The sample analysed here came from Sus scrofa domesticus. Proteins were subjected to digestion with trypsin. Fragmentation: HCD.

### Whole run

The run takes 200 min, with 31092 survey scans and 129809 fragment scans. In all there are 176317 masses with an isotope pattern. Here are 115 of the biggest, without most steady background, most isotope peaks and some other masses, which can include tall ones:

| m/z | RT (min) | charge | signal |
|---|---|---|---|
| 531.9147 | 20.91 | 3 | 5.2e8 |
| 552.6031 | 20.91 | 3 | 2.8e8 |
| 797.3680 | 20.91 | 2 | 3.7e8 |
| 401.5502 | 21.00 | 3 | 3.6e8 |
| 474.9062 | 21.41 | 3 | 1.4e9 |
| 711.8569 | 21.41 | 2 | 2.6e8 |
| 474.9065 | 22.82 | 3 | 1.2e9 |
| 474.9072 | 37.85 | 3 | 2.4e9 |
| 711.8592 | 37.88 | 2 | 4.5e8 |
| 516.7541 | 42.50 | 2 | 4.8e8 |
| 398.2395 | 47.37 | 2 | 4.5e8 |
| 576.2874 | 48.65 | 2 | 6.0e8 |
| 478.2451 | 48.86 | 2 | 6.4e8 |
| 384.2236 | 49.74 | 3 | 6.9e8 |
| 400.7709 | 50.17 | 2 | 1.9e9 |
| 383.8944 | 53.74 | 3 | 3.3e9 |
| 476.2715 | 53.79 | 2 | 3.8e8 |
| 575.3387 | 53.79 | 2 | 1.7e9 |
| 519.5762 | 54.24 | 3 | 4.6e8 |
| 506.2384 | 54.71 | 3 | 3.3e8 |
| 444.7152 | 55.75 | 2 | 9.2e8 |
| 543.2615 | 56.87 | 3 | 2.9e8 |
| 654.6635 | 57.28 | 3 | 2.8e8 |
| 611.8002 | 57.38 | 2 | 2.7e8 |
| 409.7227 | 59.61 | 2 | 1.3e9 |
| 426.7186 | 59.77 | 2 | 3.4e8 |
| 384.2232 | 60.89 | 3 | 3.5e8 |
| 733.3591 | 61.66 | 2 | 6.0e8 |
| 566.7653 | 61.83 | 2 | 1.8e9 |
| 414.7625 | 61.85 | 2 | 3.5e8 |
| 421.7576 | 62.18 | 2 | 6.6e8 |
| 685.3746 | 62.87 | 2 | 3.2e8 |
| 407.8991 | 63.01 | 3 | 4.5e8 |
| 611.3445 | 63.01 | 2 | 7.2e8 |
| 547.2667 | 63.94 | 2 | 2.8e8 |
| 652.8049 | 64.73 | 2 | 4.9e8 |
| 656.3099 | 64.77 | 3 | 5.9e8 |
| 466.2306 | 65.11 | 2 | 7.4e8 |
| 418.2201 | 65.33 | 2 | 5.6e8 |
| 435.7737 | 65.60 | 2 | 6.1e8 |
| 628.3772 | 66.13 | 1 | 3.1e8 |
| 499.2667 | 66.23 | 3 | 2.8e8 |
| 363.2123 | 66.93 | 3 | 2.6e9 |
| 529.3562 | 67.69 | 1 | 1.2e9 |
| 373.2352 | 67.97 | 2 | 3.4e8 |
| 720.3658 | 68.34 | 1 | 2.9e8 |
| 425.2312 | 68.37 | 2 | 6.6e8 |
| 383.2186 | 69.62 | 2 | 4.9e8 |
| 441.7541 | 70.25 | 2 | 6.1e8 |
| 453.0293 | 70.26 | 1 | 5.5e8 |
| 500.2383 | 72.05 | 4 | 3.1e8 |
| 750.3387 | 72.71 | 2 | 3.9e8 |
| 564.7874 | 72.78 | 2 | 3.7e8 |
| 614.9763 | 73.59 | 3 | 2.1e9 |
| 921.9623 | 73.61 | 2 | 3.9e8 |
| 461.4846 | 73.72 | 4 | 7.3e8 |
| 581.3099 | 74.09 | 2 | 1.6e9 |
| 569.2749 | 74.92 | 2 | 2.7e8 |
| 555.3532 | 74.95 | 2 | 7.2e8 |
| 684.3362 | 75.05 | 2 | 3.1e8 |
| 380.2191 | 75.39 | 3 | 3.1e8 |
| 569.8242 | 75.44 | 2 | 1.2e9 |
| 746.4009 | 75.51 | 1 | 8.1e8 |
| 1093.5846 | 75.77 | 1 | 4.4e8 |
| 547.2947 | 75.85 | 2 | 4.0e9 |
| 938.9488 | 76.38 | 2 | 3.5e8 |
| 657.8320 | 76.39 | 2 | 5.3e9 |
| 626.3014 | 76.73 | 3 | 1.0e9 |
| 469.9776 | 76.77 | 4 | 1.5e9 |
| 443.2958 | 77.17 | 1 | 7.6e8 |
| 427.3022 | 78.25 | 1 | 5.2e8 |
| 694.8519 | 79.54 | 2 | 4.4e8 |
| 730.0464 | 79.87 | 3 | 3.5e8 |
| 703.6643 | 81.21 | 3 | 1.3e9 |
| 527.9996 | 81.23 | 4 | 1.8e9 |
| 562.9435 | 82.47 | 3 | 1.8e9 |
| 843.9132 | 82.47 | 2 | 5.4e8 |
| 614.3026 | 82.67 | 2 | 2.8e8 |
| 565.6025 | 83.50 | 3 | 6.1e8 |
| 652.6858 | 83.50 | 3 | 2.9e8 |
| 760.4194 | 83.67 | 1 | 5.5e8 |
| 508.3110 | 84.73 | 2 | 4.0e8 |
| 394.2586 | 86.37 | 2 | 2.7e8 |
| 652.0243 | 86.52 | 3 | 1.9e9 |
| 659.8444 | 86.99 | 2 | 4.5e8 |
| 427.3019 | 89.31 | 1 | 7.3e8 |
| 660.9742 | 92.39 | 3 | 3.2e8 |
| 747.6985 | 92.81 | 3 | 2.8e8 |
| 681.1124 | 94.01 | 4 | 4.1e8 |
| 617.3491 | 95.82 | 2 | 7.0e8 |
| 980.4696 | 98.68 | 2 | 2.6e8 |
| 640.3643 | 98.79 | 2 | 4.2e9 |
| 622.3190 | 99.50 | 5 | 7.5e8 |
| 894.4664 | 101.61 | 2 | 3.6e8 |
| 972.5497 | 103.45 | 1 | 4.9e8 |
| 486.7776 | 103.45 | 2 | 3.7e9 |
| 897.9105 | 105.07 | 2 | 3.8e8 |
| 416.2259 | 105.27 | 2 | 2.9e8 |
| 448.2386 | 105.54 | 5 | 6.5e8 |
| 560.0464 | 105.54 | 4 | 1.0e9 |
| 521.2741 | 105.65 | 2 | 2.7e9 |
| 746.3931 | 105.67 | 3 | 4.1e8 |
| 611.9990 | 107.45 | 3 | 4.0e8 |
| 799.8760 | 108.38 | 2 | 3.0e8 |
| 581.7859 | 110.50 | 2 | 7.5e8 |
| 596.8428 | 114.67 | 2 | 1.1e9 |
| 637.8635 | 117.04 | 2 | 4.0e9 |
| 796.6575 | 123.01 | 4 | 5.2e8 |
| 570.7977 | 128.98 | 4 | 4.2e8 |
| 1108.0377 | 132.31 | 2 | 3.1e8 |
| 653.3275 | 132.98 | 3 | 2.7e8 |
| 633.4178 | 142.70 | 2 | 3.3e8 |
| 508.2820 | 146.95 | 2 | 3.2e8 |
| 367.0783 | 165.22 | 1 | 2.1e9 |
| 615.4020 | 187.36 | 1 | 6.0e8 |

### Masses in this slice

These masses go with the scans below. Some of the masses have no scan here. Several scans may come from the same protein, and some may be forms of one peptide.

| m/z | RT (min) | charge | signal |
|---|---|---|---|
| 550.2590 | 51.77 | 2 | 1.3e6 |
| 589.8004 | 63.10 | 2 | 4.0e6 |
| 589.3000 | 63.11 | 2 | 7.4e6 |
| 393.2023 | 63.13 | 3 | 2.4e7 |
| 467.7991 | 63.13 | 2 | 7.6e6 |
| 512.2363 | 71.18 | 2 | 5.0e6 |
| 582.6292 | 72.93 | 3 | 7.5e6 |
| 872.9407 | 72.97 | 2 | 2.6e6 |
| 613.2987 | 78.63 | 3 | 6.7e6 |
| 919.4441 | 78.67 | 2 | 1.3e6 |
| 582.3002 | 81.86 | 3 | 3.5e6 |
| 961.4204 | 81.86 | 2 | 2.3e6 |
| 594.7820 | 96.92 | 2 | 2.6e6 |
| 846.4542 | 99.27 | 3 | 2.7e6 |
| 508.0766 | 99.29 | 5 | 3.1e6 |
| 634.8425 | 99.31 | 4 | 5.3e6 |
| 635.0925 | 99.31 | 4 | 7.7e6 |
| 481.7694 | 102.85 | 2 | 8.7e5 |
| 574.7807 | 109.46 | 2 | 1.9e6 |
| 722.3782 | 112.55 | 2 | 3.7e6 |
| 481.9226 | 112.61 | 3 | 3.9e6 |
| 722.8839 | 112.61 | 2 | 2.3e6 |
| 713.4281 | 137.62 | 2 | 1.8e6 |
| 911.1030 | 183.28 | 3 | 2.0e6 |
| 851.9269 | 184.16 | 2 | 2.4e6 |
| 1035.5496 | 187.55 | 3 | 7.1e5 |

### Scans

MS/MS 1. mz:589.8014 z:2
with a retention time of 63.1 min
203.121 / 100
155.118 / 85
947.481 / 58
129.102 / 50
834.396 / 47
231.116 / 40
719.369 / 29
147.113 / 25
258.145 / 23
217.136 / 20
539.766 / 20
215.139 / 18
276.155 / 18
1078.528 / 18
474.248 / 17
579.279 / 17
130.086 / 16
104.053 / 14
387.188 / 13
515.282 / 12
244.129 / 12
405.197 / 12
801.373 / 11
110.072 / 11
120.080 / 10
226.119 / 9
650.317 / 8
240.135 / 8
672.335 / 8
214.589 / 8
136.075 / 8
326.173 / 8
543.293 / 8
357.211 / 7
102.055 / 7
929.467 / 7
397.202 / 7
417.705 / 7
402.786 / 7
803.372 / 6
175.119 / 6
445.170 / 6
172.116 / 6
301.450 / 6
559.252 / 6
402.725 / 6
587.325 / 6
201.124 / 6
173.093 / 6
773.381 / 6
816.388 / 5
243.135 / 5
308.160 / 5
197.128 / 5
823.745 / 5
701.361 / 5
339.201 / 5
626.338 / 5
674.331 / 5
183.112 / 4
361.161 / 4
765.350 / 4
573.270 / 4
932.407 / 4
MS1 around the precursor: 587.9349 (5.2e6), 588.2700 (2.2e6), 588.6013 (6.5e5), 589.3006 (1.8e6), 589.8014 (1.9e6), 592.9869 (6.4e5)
Annotation:
E immonium 102.06
M immonium 104.05
y1-H2O 129.10
y1-NH3 130.09
y1 147.11
a2 203.12
b2 231.12
int DK 244.13
y2-H2O 258.15
y2 276.16
int LDK 357.21
y3-H2O 387.19
y3 405.20
y6++ 417.71
int WEE 445.17
y7++ 474.25
y8++ 539.77
int LDKW 543.29
int DKWE 559.25
y4-H2O 573.27
b5 587.33
y5-H2O 701.36
y5 719.37
y6-H2O 816.39
y6 834.40
y7-H2O 929.47
y7 947.48
y8 1078.53
What it could be:
1. VMLDKWEEK with an M+1 precursor (confidence 99%)
Protein: Cytochrome P450 family 4 subfamily B member 1 (CYP4B1, A0A287AJX4)

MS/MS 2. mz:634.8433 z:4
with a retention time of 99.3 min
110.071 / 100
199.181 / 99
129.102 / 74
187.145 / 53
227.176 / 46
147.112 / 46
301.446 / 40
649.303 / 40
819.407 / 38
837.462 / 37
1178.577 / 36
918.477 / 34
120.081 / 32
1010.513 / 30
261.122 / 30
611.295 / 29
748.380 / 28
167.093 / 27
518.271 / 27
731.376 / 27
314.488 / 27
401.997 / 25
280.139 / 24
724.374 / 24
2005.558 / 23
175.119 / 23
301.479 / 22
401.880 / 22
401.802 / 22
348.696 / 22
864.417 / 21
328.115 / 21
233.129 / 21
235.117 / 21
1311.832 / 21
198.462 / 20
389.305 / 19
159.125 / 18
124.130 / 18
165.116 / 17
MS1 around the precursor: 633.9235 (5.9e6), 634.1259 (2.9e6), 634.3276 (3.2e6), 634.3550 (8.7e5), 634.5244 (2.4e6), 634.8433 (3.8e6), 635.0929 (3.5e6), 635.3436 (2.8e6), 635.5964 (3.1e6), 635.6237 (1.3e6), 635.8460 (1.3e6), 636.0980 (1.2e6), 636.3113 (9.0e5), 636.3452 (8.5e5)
Annotation:
H immonium 110.07
F immonium 120.08
y1 175.12
a2 199.18
b2 227.18
y5 518.27
y6 649.30
y7 748.38
y8 819.41
y9 918.48
y11 1178.58
What it could be:
1. LLTPGFHHDVLKPYVAVMANSAR (confidence 90%)
Protein: Cytochrome P450 family 4 subfamily B member 1 (CYP4B1, A0A287AJX4)

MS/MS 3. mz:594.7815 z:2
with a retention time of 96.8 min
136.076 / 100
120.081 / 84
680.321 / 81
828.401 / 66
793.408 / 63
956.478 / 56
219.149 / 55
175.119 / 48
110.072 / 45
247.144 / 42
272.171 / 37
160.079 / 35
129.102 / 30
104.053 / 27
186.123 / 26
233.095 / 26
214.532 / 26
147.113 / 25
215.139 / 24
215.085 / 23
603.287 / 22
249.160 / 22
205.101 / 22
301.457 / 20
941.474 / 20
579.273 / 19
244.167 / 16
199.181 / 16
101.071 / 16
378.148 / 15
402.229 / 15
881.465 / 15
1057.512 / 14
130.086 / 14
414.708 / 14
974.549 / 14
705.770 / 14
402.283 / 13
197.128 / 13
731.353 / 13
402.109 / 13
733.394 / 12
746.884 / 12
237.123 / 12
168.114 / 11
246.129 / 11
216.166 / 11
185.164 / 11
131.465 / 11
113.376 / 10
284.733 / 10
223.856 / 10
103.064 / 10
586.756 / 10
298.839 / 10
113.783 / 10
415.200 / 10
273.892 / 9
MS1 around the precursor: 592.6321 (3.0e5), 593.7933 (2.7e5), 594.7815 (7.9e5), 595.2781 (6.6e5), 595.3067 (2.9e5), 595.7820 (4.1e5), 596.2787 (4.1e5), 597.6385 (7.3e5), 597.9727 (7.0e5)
Annotation:
M immonium 104.05
Y immonium 136.08
y1 175.12
a2 205.10
b2-H2O 215.09
b2 233.10
b3-H2O 378.15
y4 579.27
y5 680.32
y6 793.41
y7 956.48
y8 1057.51
What it could be:
1. MTYLTMC[+57.0215]IR (confidence 99%)
Protein: Cytochrome P450 family 4 subfamily B member 1 (CYP4B1, A0A287AJX4)

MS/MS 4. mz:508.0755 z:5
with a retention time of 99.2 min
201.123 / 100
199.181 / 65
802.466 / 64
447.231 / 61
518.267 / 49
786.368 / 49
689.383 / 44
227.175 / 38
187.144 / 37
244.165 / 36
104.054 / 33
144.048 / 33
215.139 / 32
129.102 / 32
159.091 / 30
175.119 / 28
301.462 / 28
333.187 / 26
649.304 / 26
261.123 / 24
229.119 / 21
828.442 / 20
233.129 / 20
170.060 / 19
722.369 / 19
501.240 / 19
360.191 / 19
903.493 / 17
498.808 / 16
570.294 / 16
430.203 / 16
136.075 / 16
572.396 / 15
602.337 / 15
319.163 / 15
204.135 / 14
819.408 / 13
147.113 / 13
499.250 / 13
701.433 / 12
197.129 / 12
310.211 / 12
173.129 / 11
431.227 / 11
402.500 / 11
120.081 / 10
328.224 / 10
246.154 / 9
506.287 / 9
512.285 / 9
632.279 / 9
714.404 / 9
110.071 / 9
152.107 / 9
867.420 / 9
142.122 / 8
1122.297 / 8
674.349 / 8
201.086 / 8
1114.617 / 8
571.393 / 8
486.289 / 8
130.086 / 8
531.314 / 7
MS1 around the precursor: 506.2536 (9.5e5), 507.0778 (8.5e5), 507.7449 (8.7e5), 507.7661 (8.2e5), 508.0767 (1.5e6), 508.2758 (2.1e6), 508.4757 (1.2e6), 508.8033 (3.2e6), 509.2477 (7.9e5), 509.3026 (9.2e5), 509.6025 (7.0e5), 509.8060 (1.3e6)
Same neutral mass as scan 2, in a different charge state and at about the same time. Recurring here: scan 2's b2, y1, y5, y6 and y8.
Annotation:
M immonium 104.05
H immonium 110.07
F immonium 120.08
Y immonium 136.08
y1 175.12
a2 199.18
b2 227.18
y2 246.15
b3-H2O 310.21
b3 328.22
y3 333.19
int PYV 360.19
y4-NH3 430.20
int PYVA 431.23
y4 447.23
y5-NH3 501.24
y5 518.27
y6-NH3 632.28
y6 649.30
y8 819.41
b8 903.49
What it could be:
1. LLTPGFHHDVLKPYVAVMANSAR (confidence 90%)
Protein: Cytochrome P450 family 4 subfamily B member 1 (CYP4B1, A0A287AJX4)

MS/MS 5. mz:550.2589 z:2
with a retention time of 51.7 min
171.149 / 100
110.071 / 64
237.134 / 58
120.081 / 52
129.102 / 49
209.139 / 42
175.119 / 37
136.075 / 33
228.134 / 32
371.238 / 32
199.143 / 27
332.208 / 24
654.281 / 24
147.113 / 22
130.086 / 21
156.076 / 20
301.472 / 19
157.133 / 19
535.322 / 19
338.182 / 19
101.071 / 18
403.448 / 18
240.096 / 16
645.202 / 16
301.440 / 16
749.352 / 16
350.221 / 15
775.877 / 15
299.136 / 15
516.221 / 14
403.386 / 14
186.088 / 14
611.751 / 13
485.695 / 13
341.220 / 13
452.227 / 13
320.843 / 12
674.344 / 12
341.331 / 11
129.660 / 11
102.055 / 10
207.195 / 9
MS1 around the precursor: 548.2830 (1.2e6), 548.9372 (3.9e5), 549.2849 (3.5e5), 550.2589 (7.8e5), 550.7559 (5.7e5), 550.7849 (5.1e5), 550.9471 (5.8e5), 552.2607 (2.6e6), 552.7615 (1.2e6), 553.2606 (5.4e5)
Annotation: none made
What it could be: no peptide assigned

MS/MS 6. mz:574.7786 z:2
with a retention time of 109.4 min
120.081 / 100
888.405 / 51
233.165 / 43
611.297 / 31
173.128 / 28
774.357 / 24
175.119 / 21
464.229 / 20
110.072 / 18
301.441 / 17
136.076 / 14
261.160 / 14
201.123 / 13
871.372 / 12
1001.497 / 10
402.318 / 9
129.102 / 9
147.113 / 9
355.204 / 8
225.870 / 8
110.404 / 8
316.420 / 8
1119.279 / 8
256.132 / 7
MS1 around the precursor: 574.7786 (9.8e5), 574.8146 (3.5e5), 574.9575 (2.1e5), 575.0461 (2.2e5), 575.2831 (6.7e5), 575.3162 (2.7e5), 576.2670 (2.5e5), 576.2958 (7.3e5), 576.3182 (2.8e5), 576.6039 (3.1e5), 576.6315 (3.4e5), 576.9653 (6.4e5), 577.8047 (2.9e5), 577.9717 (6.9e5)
Annotation:
F immonium 120.08
Y immonium 136.08
y1 175.12
a2 233.17
b2 261.16
y4 464.23
y5 611.30
y6 774.36
y7-NH3 871.37
y7 888.41
y8 1001.50
What it could be:
1. FLNYFASMR (confidence 99%)
Protein: NADH dehydrogenase [ubiquinone] 1 alpha subcomplex subunit 9, mitochondrial (NDUFA9, A0A287AE88)

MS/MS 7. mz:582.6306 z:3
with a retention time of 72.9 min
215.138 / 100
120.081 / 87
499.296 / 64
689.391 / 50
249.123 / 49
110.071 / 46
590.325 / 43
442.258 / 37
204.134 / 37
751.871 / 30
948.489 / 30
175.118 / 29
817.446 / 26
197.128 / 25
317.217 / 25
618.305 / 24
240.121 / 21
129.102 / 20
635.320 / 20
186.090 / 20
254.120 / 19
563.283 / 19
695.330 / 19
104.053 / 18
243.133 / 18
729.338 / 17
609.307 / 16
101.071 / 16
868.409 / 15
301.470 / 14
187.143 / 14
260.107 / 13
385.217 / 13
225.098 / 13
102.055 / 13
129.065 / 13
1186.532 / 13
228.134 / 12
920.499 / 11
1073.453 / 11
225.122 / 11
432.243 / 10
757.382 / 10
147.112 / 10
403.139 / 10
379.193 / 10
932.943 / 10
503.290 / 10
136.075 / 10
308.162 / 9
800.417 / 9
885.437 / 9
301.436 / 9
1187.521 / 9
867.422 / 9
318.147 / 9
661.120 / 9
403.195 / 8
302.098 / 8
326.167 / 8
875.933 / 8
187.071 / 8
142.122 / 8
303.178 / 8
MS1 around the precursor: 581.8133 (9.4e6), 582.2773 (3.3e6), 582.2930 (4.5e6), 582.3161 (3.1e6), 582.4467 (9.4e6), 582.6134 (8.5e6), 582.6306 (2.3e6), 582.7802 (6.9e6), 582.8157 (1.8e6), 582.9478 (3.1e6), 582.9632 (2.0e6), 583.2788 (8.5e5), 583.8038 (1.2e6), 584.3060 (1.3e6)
Annotation:
Q immonium 101.07
a1 102.06
y1-H2O 129.10
y1 147.11
y2 204.13
a2 215.14
b2-H2O 225.12
b2 243.13
int GED 302.10
y3 317.22
y4 432.24
y11++ 609.31
y6 618.31
y13++ 695.33
y7-NH3 729.34
y14++ 751.87
b8-H2O 868.41
What it could be:
1. EILGDRDSIQGEDLGK with an M+1 precursor (confidence 99%)
Protein: Cytochrome P450 family 4 subfamily B member 1 (CYP4B1, A0A287AJX4)

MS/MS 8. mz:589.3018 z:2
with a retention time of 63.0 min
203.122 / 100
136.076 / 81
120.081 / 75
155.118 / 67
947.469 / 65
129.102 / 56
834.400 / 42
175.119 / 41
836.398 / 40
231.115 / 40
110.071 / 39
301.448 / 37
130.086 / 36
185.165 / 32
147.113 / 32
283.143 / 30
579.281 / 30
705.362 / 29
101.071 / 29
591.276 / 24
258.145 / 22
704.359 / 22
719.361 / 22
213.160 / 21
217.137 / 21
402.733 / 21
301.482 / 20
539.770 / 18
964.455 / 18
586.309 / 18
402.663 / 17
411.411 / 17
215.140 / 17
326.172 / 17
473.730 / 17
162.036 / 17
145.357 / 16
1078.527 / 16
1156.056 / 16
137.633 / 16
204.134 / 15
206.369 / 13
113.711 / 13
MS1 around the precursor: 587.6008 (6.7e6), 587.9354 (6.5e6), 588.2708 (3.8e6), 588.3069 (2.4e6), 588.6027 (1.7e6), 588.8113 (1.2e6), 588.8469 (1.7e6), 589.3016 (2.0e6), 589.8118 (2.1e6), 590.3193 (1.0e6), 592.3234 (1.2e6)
Annotation:
y1-H2O 129.10
y1-NH3 130.09
y1 147.11
a2 203.12
b2 231.12
y2-H2O 258.15
y8++ 539.77
y4 591.28
y5 719.36
y6 834.40
y7 947.47
y8 1078.53
What it could be:
1. VMLDKWEEK (confidence 99%)
Protein: Cytochrome P450 family 4 subfamily B member 1 (CYP4B1, A0A287AJX4)

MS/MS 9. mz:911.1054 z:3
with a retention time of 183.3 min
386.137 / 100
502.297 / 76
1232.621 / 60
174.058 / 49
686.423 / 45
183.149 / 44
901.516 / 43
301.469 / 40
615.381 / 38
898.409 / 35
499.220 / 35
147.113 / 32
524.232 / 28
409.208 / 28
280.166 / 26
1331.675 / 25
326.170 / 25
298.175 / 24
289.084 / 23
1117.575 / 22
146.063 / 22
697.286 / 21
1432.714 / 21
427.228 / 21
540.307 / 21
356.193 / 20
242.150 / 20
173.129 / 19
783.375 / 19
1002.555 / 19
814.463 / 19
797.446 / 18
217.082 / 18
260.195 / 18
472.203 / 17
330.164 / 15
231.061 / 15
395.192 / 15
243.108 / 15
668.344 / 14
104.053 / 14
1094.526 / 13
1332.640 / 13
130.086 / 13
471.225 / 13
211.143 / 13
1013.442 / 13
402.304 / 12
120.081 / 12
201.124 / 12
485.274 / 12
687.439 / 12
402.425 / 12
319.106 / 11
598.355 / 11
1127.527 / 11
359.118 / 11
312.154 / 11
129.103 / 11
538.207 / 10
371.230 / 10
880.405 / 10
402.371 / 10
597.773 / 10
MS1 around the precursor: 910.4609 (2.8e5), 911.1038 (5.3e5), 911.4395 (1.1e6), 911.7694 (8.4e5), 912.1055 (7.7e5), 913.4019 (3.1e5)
Annotation:
M immonium 104.05
y1-H2O 129.10
y1-NH3 130.09
a1 146.06
y1 147.11
int LS-CO 173.13
b1 174.06
int PL-CO 183.15
int LS 201.12
int PL 211.14
int SE 217.08
int DD 231.06
int LQ 242.15
int NQ 243.11
y2 260.20
int PLS-H2O 280.17
b2 289.08
int PLS 298.18
int LSE-H2O 312.15
int DPL 326.17
int LSE 330.16
int LNQ 356.19
int QDD 359.12
y3-NH3 371.23
b3 386.14
int QALN 427.23
a4 471.23
int LQDD 472.20
y4-NH3 485.27
b4 499.22
y4 502.30
y5-NH3 598.36
y5 615.38
y6 686.42
b6-H2O 697.29
y7-NH3 797.45
y7 814.46
y8 901.52
y9 1002.56
y10 1117.58
y11 1232.62
y12 1331.68
y13 1432.71
What it could be:
1. [+42.0106]-MDPLSELQDDLTVDDTSQALNQLK (confidence 99%)
Protein: Rho GTPase activating protein 1 (ARHGAP1, A0A287AZG0)

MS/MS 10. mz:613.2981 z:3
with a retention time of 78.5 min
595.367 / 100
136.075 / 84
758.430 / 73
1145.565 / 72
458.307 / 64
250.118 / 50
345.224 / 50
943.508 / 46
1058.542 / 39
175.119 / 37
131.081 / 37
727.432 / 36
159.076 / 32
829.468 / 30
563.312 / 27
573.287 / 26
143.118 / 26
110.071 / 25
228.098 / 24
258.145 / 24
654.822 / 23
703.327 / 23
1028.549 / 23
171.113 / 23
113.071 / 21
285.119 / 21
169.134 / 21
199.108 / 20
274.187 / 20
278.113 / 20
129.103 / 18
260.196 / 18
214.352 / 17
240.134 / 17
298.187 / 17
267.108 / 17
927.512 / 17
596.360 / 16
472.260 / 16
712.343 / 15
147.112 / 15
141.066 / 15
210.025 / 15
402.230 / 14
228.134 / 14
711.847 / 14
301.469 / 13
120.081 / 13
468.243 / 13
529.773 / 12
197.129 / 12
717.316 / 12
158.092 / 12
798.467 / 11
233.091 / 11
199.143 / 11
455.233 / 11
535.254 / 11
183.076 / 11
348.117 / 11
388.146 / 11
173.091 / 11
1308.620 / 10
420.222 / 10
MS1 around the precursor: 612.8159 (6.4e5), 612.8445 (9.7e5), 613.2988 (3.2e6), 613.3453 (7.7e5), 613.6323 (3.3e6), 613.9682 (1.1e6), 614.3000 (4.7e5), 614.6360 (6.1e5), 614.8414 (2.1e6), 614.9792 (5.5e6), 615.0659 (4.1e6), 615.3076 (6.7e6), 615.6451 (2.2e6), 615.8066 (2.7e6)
Annotation:
H immonium 110.07
a2 131.08
Y immonium 136.08
b2-H2O 141.07
int GL-CO 143.12
y1-NH3 158.09
b2 159.08
int GL 171.11
y1 175.12
b3-H2O 228.10
int LN 228.13
int SGL-H2O 240.13
int NY-CO 250.12
int SGL 258.15
y2 274.19
int NY 278.11
b4-H2O 285.12
y5++ 298.19
y3 345.22
int SDNA 388.15
y4 458.31
y8++ 472.26
y9++ 529.77
y10++ 573.29
y5 595.37
y11++ 654.82
y12-NH3++ 703.33
y12++ 711.85
y12++ iso1 712.34
y6 758.43
y7 829.47
y8 943.51
y9 1058.54
y10 1145.57
y11 1308.62
What it could be:
1. GTSGLNYSDNAYHLAVR (confidence 99%)
Protein: Cytochrome P450 family 4 subfamily B member 1 (CYP4B1, A0A287AJX4)

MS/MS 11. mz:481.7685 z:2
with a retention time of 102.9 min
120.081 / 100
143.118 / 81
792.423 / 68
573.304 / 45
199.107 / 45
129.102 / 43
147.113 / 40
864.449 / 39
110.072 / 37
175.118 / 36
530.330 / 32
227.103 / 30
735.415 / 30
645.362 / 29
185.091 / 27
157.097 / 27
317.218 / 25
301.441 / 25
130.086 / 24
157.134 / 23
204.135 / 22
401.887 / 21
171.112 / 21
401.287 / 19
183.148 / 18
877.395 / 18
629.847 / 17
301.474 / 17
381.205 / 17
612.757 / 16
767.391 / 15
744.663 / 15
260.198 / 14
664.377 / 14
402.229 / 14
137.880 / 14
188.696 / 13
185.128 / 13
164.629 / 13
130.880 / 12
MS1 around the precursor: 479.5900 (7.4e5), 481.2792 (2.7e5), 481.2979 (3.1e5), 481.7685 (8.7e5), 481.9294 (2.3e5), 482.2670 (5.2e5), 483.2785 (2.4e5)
Annotation:
F immonium 120.08
a2 143.12
b2 171.11
y1 175.12
y3 401.29
y4 530.33
y5 645.36
y6 792.42
What it could be:
1. AVFDEILR (confidence 99%)
Protein: HCLS1-binding protein 3 (HS1BP3, A0A8D0ZG00)

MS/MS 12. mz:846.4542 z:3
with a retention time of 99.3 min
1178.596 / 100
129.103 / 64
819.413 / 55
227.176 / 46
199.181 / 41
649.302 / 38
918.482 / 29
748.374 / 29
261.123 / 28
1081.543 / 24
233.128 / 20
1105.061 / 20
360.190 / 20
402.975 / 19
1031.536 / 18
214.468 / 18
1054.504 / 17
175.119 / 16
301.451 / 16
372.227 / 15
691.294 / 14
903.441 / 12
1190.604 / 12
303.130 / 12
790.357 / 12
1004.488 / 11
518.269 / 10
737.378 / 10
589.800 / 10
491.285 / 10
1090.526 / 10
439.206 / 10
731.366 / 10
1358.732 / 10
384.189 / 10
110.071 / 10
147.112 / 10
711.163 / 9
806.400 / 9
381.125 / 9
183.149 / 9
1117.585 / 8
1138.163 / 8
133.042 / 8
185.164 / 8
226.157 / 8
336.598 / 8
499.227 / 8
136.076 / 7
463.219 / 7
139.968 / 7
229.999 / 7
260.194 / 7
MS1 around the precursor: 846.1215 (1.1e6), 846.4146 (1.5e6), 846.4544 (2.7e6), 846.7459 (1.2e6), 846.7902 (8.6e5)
Annotation:
H immonium 110.07
Y immonium 136.08
y1 175.12
a2 199.18
b2 227.18
int PY-CO 233.13
int PY 261.12
int PYV 360.19
int PGFH 439.21
y5 518.27
y11++ 589.80
y6 649.30
int PGFHHD 691.29
y7 748.37
y8 819.41
y9 918.48
y10 1081.54
y20++ 1105.06
b10 1117.59
y11 1178.60
What it could be:
1. LLTPGFHHDVLKPYVAVMANSAR with an M+1 precursor (confidence 99%)
Protein: Cytochrome P450 family 4 subfamily B member 1 (CYP4B1, A0A287AJX4)

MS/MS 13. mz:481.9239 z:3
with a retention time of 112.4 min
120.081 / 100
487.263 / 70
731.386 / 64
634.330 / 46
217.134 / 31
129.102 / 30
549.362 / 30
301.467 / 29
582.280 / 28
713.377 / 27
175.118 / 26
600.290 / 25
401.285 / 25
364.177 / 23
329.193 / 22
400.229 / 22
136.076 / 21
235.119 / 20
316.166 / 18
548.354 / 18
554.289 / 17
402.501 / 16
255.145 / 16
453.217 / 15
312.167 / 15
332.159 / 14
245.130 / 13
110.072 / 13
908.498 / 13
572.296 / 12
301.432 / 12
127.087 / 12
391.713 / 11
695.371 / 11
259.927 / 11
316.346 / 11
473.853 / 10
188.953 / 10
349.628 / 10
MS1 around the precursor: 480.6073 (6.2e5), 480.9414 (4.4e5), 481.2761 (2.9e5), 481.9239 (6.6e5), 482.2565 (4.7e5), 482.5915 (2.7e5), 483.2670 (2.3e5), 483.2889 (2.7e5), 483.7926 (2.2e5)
Annotation:
H immonium 110.07
F immonium 120.08
y1 175.12
int PF-CO 217.13
b2 235.12
int PF 245.13
y2-NH3 255.15
y3-NH3 312.17
int PFA 316.17
y3 329.19
int PFS 332.16
b3-H2O 364.18
y4 400.23
b4 453.22
y5 487.26
a5 572.30
b5-H2O 582.28
b5 600.29
y6 634.33
b6-H2O 695.37
b6 713.38
y7 731.39
What it could be:
1. HPFAFLPFSAGPR (confidence 99%)
Protein: Cytochrome P450 family 4 subfamily B member 1 (CYP4B1, A0A287AJX4)

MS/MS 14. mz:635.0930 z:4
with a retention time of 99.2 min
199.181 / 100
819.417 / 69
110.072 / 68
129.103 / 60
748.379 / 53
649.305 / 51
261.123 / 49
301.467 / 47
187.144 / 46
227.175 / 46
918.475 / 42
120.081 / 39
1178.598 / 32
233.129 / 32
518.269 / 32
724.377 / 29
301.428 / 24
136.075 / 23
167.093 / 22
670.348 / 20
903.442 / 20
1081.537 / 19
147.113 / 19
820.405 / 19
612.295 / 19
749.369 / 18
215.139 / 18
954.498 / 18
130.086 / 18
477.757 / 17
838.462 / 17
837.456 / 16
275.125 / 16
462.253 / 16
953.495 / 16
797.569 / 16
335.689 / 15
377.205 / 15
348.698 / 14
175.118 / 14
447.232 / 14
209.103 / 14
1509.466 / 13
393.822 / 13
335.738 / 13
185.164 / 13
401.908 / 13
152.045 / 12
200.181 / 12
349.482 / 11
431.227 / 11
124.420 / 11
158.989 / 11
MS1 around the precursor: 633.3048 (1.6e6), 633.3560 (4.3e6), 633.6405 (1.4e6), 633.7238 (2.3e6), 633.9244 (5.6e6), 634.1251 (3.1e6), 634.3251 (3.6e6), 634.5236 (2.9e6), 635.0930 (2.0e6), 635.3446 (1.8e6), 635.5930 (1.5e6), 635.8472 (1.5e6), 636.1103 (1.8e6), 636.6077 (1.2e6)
Annotation:
H immonium 110.07
F immonium 120.08
Y immonium 136.08
y1 175.12
int LT-CO 187.14
a2 199.18
int LT 215.14
b2 227.18
int PY-CO 233.13
int PY 261.12
int HH 275.13
int PYVA 431.23
y4 447.23
y5 518.27
y6 649.31
y7 748.38
y8 819.42
y9 918.48
y17++ 954.50
y10 1081.54
y11 1178.60
What it could be:
1. LLTPGFHHDVLKPYVAVMANSAR with an M+1 precursor (confidence 99%)
Protein: Cytochrome P450 family 4 subfamily B member 1 (CYP4B1, A0A287AJX4)

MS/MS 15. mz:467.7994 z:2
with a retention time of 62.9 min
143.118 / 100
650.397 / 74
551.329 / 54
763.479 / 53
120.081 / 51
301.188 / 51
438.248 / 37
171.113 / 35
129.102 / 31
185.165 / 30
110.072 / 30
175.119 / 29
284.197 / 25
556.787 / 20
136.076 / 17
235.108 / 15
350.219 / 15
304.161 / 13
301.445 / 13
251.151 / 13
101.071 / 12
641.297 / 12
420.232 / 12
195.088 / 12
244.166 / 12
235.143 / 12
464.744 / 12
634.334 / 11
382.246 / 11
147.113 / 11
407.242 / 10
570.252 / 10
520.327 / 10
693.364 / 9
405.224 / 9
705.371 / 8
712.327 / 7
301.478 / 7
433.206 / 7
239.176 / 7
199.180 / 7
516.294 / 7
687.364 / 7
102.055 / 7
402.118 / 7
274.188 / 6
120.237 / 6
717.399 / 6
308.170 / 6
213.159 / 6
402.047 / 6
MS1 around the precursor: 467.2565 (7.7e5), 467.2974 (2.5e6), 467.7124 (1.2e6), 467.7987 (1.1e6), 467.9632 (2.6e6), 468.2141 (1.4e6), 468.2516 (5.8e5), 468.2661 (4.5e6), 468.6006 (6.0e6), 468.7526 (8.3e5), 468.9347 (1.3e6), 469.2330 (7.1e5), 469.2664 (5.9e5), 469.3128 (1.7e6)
Annotation:
H immonium 110.07
y1-H2O 129.10
a2 143.12
y1 147.11
b2 171.11
int LV-CO 185.17
int HG 195.09
int LV 213.16
y2 244.17
int LH 251.15
b3 284.20
y3 301.19
int LHG 308.17
int VLH 350.22
y7++ 382.25
int LHGP 405.22
int VLHG 407.24
y4 438.25
y5 551.33
y6 650.40
y7 763.48
What it could be:
1. GLLVLHGPK with an M+1 precursor (confidence 99%)
Protein: Cytochrome P450 family 4 subfamily B member 1 (CYP4B1, A0A287AJX4)

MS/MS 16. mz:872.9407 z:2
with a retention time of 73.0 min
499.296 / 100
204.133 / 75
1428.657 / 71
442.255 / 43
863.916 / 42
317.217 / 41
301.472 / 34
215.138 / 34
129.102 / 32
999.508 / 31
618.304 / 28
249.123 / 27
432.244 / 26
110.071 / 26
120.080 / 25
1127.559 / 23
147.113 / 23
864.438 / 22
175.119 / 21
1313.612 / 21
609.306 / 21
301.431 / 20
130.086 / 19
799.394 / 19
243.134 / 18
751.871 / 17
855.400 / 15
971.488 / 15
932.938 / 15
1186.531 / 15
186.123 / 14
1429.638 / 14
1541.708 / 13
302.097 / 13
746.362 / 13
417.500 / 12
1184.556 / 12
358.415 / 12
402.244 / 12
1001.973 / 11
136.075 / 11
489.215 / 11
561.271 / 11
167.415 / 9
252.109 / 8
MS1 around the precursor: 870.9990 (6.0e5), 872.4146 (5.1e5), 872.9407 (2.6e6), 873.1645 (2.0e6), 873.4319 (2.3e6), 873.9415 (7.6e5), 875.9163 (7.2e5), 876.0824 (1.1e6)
Annotation:
y1-H2O 129.10
y1-NH3 130.09
y1 147.11
y2-H2O 186.12
y2 204.13
a2 215.14
b2 243.13
int GED 302.10
y3 317.22
y4 432.24
y11++ 609.31
y6 618.30
y7 746.36
y14++ 751.87
b7 799.39
b9 999.51
b10 1127.56
b12 1313.61
b13 1428.66
What it could be:
1. EILGDRDSIQGEDLGK (confidence 99%)
Protein: Cytochrome P450 family 4 subfamily B member 1 (CYP4B1, A0A287AJX4)

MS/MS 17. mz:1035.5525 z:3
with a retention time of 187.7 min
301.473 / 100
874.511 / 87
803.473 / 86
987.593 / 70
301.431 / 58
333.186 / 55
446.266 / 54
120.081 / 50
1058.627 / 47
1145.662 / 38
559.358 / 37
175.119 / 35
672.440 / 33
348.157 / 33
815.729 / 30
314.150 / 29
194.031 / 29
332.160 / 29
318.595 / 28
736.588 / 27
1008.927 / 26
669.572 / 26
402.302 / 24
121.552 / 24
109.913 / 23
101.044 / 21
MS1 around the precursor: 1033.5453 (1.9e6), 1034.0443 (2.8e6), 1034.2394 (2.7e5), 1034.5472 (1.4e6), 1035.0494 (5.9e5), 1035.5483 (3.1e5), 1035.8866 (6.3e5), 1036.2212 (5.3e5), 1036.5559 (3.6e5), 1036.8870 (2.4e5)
Annotation:
F immonium 120.08
y1 175.12
int SPF-H2O 314.15
int SPF 332.16
y3 333.19
y4 446.27
y5 559.36
y6 672.44
y7 803.47
y8 874.51
y9 987.59
y10 1058.63
y11 1145.66
What it could be:
1. ALNESNPAGNIFISPFSISSALAMILLGTR (confidence 90%)
Protein: Leukocyte elastase inhibitor (SERPINB1, P80229)

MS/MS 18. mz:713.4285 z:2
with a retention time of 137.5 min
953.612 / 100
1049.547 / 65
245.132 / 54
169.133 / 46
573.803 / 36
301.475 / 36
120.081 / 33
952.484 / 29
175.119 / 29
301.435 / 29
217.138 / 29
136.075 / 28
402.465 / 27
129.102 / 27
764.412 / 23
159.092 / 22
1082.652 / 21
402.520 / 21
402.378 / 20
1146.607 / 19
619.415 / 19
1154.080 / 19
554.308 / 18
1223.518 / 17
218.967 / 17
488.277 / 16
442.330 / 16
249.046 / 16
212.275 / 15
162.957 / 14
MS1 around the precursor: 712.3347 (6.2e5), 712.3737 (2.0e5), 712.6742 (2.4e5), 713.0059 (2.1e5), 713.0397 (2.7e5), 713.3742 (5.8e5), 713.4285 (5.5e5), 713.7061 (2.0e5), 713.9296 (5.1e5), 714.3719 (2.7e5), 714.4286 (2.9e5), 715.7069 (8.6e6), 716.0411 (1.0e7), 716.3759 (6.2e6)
Annotation:
y1 175.12
a2 217.14
b2 245.13
y8 953.61
y9 1082.65
What it could be:
1. LMVEPLQTILIR (confidence 90%)
Protein: Cullin-2 (A0A8D1D4E0)

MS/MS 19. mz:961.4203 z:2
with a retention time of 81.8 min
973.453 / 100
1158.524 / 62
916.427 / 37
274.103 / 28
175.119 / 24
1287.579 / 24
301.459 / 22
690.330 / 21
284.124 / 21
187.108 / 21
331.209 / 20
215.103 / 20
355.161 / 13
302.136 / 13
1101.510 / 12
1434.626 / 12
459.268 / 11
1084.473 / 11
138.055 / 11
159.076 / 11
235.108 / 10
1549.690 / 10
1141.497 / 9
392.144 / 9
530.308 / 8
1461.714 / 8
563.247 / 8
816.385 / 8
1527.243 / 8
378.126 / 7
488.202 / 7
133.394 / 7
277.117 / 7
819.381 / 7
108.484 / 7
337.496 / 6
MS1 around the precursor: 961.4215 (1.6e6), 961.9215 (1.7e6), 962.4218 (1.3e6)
Annotation:
int SA 159.08
y1 175.12
a2 187.11
b2 215.10
int SAD 274.10
int FE 277.12
b3-H2O 284.12
b3 302.14
y3 331.21
b4-H2O 355.16
int DFE 392.14
y4 459.27
b5 488.20
y5 530.31
y6 690.33
y7 819.38
y8 916.43
y9 973.45
y10-NH3 1084.47
y10 1101.51
y11-NH3 1141.50
y11 1158.52
y12 1287.58
y13 1434.63
y14 1549.69
What it could be:
1. DVSADFEGQGPEC[+57.0215]AQGVR (confidence 99%)
Protein: Dipeptidyl peptidase 2 (A0A8D0MWR2)

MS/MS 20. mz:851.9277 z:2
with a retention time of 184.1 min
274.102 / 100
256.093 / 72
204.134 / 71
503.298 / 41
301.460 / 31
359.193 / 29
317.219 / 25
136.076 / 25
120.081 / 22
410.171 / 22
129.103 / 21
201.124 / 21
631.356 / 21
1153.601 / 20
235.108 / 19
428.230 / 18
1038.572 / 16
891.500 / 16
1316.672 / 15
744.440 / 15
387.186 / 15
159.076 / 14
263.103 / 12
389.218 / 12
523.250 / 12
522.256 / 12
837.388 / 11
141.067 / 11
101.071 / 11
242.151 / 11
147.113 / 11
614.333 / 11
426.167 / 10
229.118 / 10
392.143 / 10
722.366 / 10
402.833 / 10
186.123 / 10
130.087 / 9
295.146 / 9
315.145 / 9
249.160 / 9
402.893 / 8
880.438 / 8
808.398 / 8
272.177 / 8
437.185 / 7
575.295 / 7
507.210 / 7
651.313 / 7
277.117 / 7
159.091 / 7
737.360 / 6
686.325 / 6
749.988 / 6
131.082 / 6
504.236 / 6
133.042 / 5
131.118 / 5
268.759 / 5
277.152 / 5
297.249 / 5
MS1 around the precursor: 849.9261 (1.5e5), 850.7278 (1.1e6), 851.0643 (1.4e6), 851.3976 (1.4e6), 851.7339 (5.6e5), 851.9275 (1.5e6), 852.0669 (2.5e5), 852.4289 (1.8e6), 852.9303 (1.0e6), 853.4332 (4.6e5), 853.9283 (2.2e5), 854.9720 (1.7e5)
Annotation:
Q immonium 101.07
F immonium 120.08
y1-H2O 129.10
y1-NH3 130.09
a2 131.08
Y immonium 136.08
b2-H2O 141.07
y1 147.11
b2 159.08
W immonium 159.09
y2-H2O 186.12
int DL-CO 201.12
y2 204.13
int DL 229.12
int DF-CO 235.11
int LQ 242.15
b3-H2O 256.09
int DF 263.10
b3 274.10
int FF 295.15
int QW 315.15
y3 317.22
a4 359.19
b4 387.19
int FLQ 389.22
int DFF 410.17
int YDF 426.17
int LQW 428.23
y4 503.30
int DLYD 507.21
int FLQW 575.30
y5-NH3 614.33
y5 631.36
y6 744.44
y7 891.50
y8 1038.57
y9 1153.60
y10 1316.67
What it could be:
1. ASDLYDFFLQWIGK (confidence 99%)
Protein: Cytochrome P450 family 4 subfamily B member 1 (CYP4B1, A0A287AJX4)

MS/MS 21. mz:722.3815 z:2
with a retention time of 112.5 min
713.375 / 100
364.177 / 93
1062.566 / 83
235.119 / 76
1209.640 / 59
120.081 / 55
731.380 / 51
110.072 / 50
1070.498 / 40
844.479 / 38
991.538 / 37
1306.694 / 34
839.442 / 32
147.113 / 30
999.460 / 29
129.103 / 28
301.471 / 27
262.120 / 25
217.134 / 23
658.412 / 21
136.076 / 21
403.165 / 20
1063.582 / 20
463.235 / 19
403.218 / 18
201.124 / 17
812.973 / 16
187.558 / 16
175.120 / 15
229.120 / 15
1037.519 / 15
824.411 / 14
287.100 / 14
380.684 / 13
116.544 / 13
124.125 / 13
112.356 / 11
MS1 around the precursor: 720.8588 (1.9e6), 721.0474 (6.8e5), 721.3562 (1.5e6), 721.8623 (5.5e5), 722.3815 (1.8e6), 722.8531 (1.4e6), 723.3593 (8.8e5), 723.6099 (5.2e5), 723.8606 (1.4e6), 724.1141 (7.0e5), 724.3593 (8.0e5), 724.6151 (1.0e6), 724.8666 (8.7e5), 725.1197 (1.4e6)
Same neutral mass as scan 13, in a different charge state and at about the same time. Recurring here: scan 13's b2, b6, y1 and y7.
Annotation:
H immonium 110.07
F immonium 120.08
y1 175.12
b2 235.12
b3-H2O 364.18
int PFAF 463.24
b6 713.38
y7 731.38
y8 844.48
y9 991.54
y10 1062.57
y11 1209.64
y12 1306.69
What it could be:
1. HPFAFLPFSAGPR (confidence 99%)
Protein: Cytochrome P450 family 4 subfamily B member 1 (CYP4B1, A0A287AJX4)

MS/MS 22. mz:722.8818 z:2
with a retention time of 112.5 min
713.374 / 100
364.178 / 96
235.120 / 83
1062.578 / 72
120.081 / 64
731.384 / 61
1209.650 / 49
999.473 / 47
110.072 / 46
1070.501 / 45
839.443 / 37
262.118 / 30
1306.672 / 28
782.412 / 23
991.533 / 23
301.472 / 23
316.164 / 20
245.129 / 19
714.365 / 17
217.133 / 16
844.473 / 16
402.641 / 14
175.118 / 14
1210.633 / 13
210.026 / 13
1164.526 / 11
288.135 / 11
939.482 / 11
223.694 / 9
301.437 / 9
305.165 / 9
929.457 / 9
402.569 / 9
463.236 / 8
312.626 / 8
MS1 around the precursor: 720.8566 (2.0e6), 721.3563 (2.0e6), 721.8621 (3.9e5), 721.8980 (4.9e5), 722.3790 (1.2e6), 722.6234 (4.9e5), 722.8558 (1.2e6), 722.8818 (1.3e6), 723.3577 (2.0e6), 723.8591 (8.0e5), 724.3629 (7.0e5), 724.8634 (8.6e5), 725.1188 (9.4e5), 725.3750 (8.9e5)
Annotation:
H immonium 110.07
F immonium 120.08
y1 175.12
int PF-CO 217.13
b2 235.12
int PF 245.13
int PFA 316.16
b3-H2O 364.18
int PFAF 463.24
b6 713.37
y7-NH3 714.37
y7 731.38
y8 844.47
b8-H2O 939.48
y9 991.53
y10 1062.58
y11 1209.65
y12 1306.67
What it could be:
1. HPFAFLPFSAGPR with an M+1 precursor (confidence 99%)
Protein: Cytochrome P450 family 4 subfamily B member 1 (CYP4B1, A0A287AJX4)

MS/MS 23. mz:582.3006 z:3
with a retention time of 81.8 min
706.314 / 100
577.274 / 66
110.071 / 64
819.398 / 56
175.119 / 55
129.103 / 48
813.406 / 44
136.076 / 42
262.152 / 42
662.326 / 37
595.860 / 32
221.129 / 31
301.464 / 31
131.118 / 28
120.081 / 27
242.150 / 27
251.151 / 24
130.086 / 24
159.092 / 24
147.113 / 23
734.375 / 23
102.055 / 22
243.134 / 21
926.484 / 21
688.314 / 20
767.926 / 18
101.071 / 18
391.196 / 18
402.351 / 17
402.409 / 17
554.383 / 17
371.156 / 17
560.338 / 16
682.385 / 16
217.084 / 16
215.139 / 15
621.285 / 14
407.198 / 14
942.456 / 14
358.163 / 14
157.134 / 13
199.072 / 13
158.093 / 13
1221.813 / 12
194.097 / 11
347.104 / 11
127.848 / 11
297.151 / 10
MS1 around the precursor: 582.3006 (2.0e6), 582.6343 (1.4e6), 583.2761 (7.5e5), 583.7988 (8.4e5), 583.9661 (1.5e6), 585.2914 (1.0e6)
Annotation:
Q immonium 101.07
E immonium 102.06
y1-NH3 158.09
W immonium 159.09
y1 175.12
b2 242.15
y2 262.15
int DEI 358.16
y3 391.20
y4 577.27
y5-H2O 688.31
y5 706.31
b7 813.41
y6 819.40
b8 926.48
What it could be:
1. LQQAKDEIIEWESR (confidence 99%)
Protein: Sorting nexin-1 (SNX1, A0A8D0WF32)

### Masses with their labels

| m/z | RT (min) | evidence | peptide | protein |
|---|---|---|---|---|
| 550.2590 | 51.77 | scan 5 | no label | - |
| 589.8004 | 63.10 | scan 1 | VMLDKWEEK with an M+1 precursor | CYP4B1 |
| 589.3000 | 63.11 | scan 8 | VMLDKWEEK | CYP4B1 |
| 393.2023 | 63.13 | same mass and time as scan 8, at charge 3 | VMLDKWEEK | CYP4B1 |
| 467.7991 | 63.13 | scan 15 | GLLVLHGPK with an M+1 precursor | CYP4B1 |
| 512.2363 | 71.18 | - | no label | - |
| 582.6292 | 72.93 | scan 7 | EILGDRDSIQGEDLGK with an M+1 precursor | CYP4B1 |
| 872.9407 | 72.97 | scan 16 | EILGDRDSIQGEDLGK | CYP4B1 |
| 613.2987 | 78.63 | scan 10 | GTSGLNYSDNAYHLAVR | CYP4B1 |
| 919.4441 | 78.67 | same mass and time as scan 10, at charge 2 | GTSGLNYSDNAYHLAVR | CYP4B1 |
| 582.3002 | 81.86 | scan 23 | LQQAKDEIIEWESR | SNX1 |
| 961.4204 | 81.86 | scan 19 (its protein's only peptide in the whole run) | DVSADFEGQGPEC[+57.0215]AQGVR | Dipeptidyl peptidase 2 (A0A8D0MWR2) (rests on one peptide) |
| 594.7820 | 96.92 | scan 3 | MTYLTMC[+57.0215]IR | CYP4B1 |
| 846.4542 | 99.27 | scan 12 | LLTPGFHHDVLKPYVAVMANSAR with an M+1 precursor | CYP4B1 |
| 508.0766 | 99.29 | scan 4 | LLTPGFHHDVLKPYVAVMANSAR | CYP4B1 |
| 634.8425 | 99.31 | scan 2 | LLTPGFHHDVLKPYVAVMANSAR | CYP4B1 |
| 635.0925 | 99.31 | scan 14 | LLTPGFHHDVLKPYVAVMANSAR with an M+1 precursor | CYP4B1 |
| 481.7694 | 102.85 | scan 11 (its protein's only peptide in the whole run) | AVFDEILR | HS1BP3 (rests on one peptide) |
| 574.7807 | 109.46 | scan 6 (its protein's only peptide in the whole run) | FLNYFASMR | NDUFA9 (rests on one peptide) |
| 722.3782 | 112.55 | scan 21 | HPFAFLPFSAGPR | CYP4B1 |
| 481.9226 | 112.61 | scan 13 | HPFAFLPFSAGPR | CYP4B1 |
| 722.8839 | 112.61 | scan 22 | HPFAFLPFSAGPR with an M+1 precursor | CYP4B1 |
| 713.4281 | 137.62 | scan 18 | LMVEPLQTILIR | Cullin-2 (A0A8D1D4E0) |
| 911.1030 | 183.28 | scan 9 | [+42.0106]-MDPLSELQDDLTVDDTSQALNQLK | ARHGAP1 |
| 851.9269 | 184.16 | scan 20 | ASDLYDFFLQWIGK | CYP4B1 |
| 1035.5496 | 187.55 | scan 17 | ALNESNPAGNIFISPFSISSALAMILLGTR | SERPINB1 |

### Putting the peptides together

- Scans 1, 2, 3, 4, 7, 8, 10, 12, 13, 14, 15, 16, 20, 21 and 22: 8 peptides of Cytochrome P450 family 4 subfamily B member 1 (CYP4B1, A0A287AJX4). These scans cover residues 111-133, 140-171, 200-216, 347-371 and 439-451 of its 459 residues.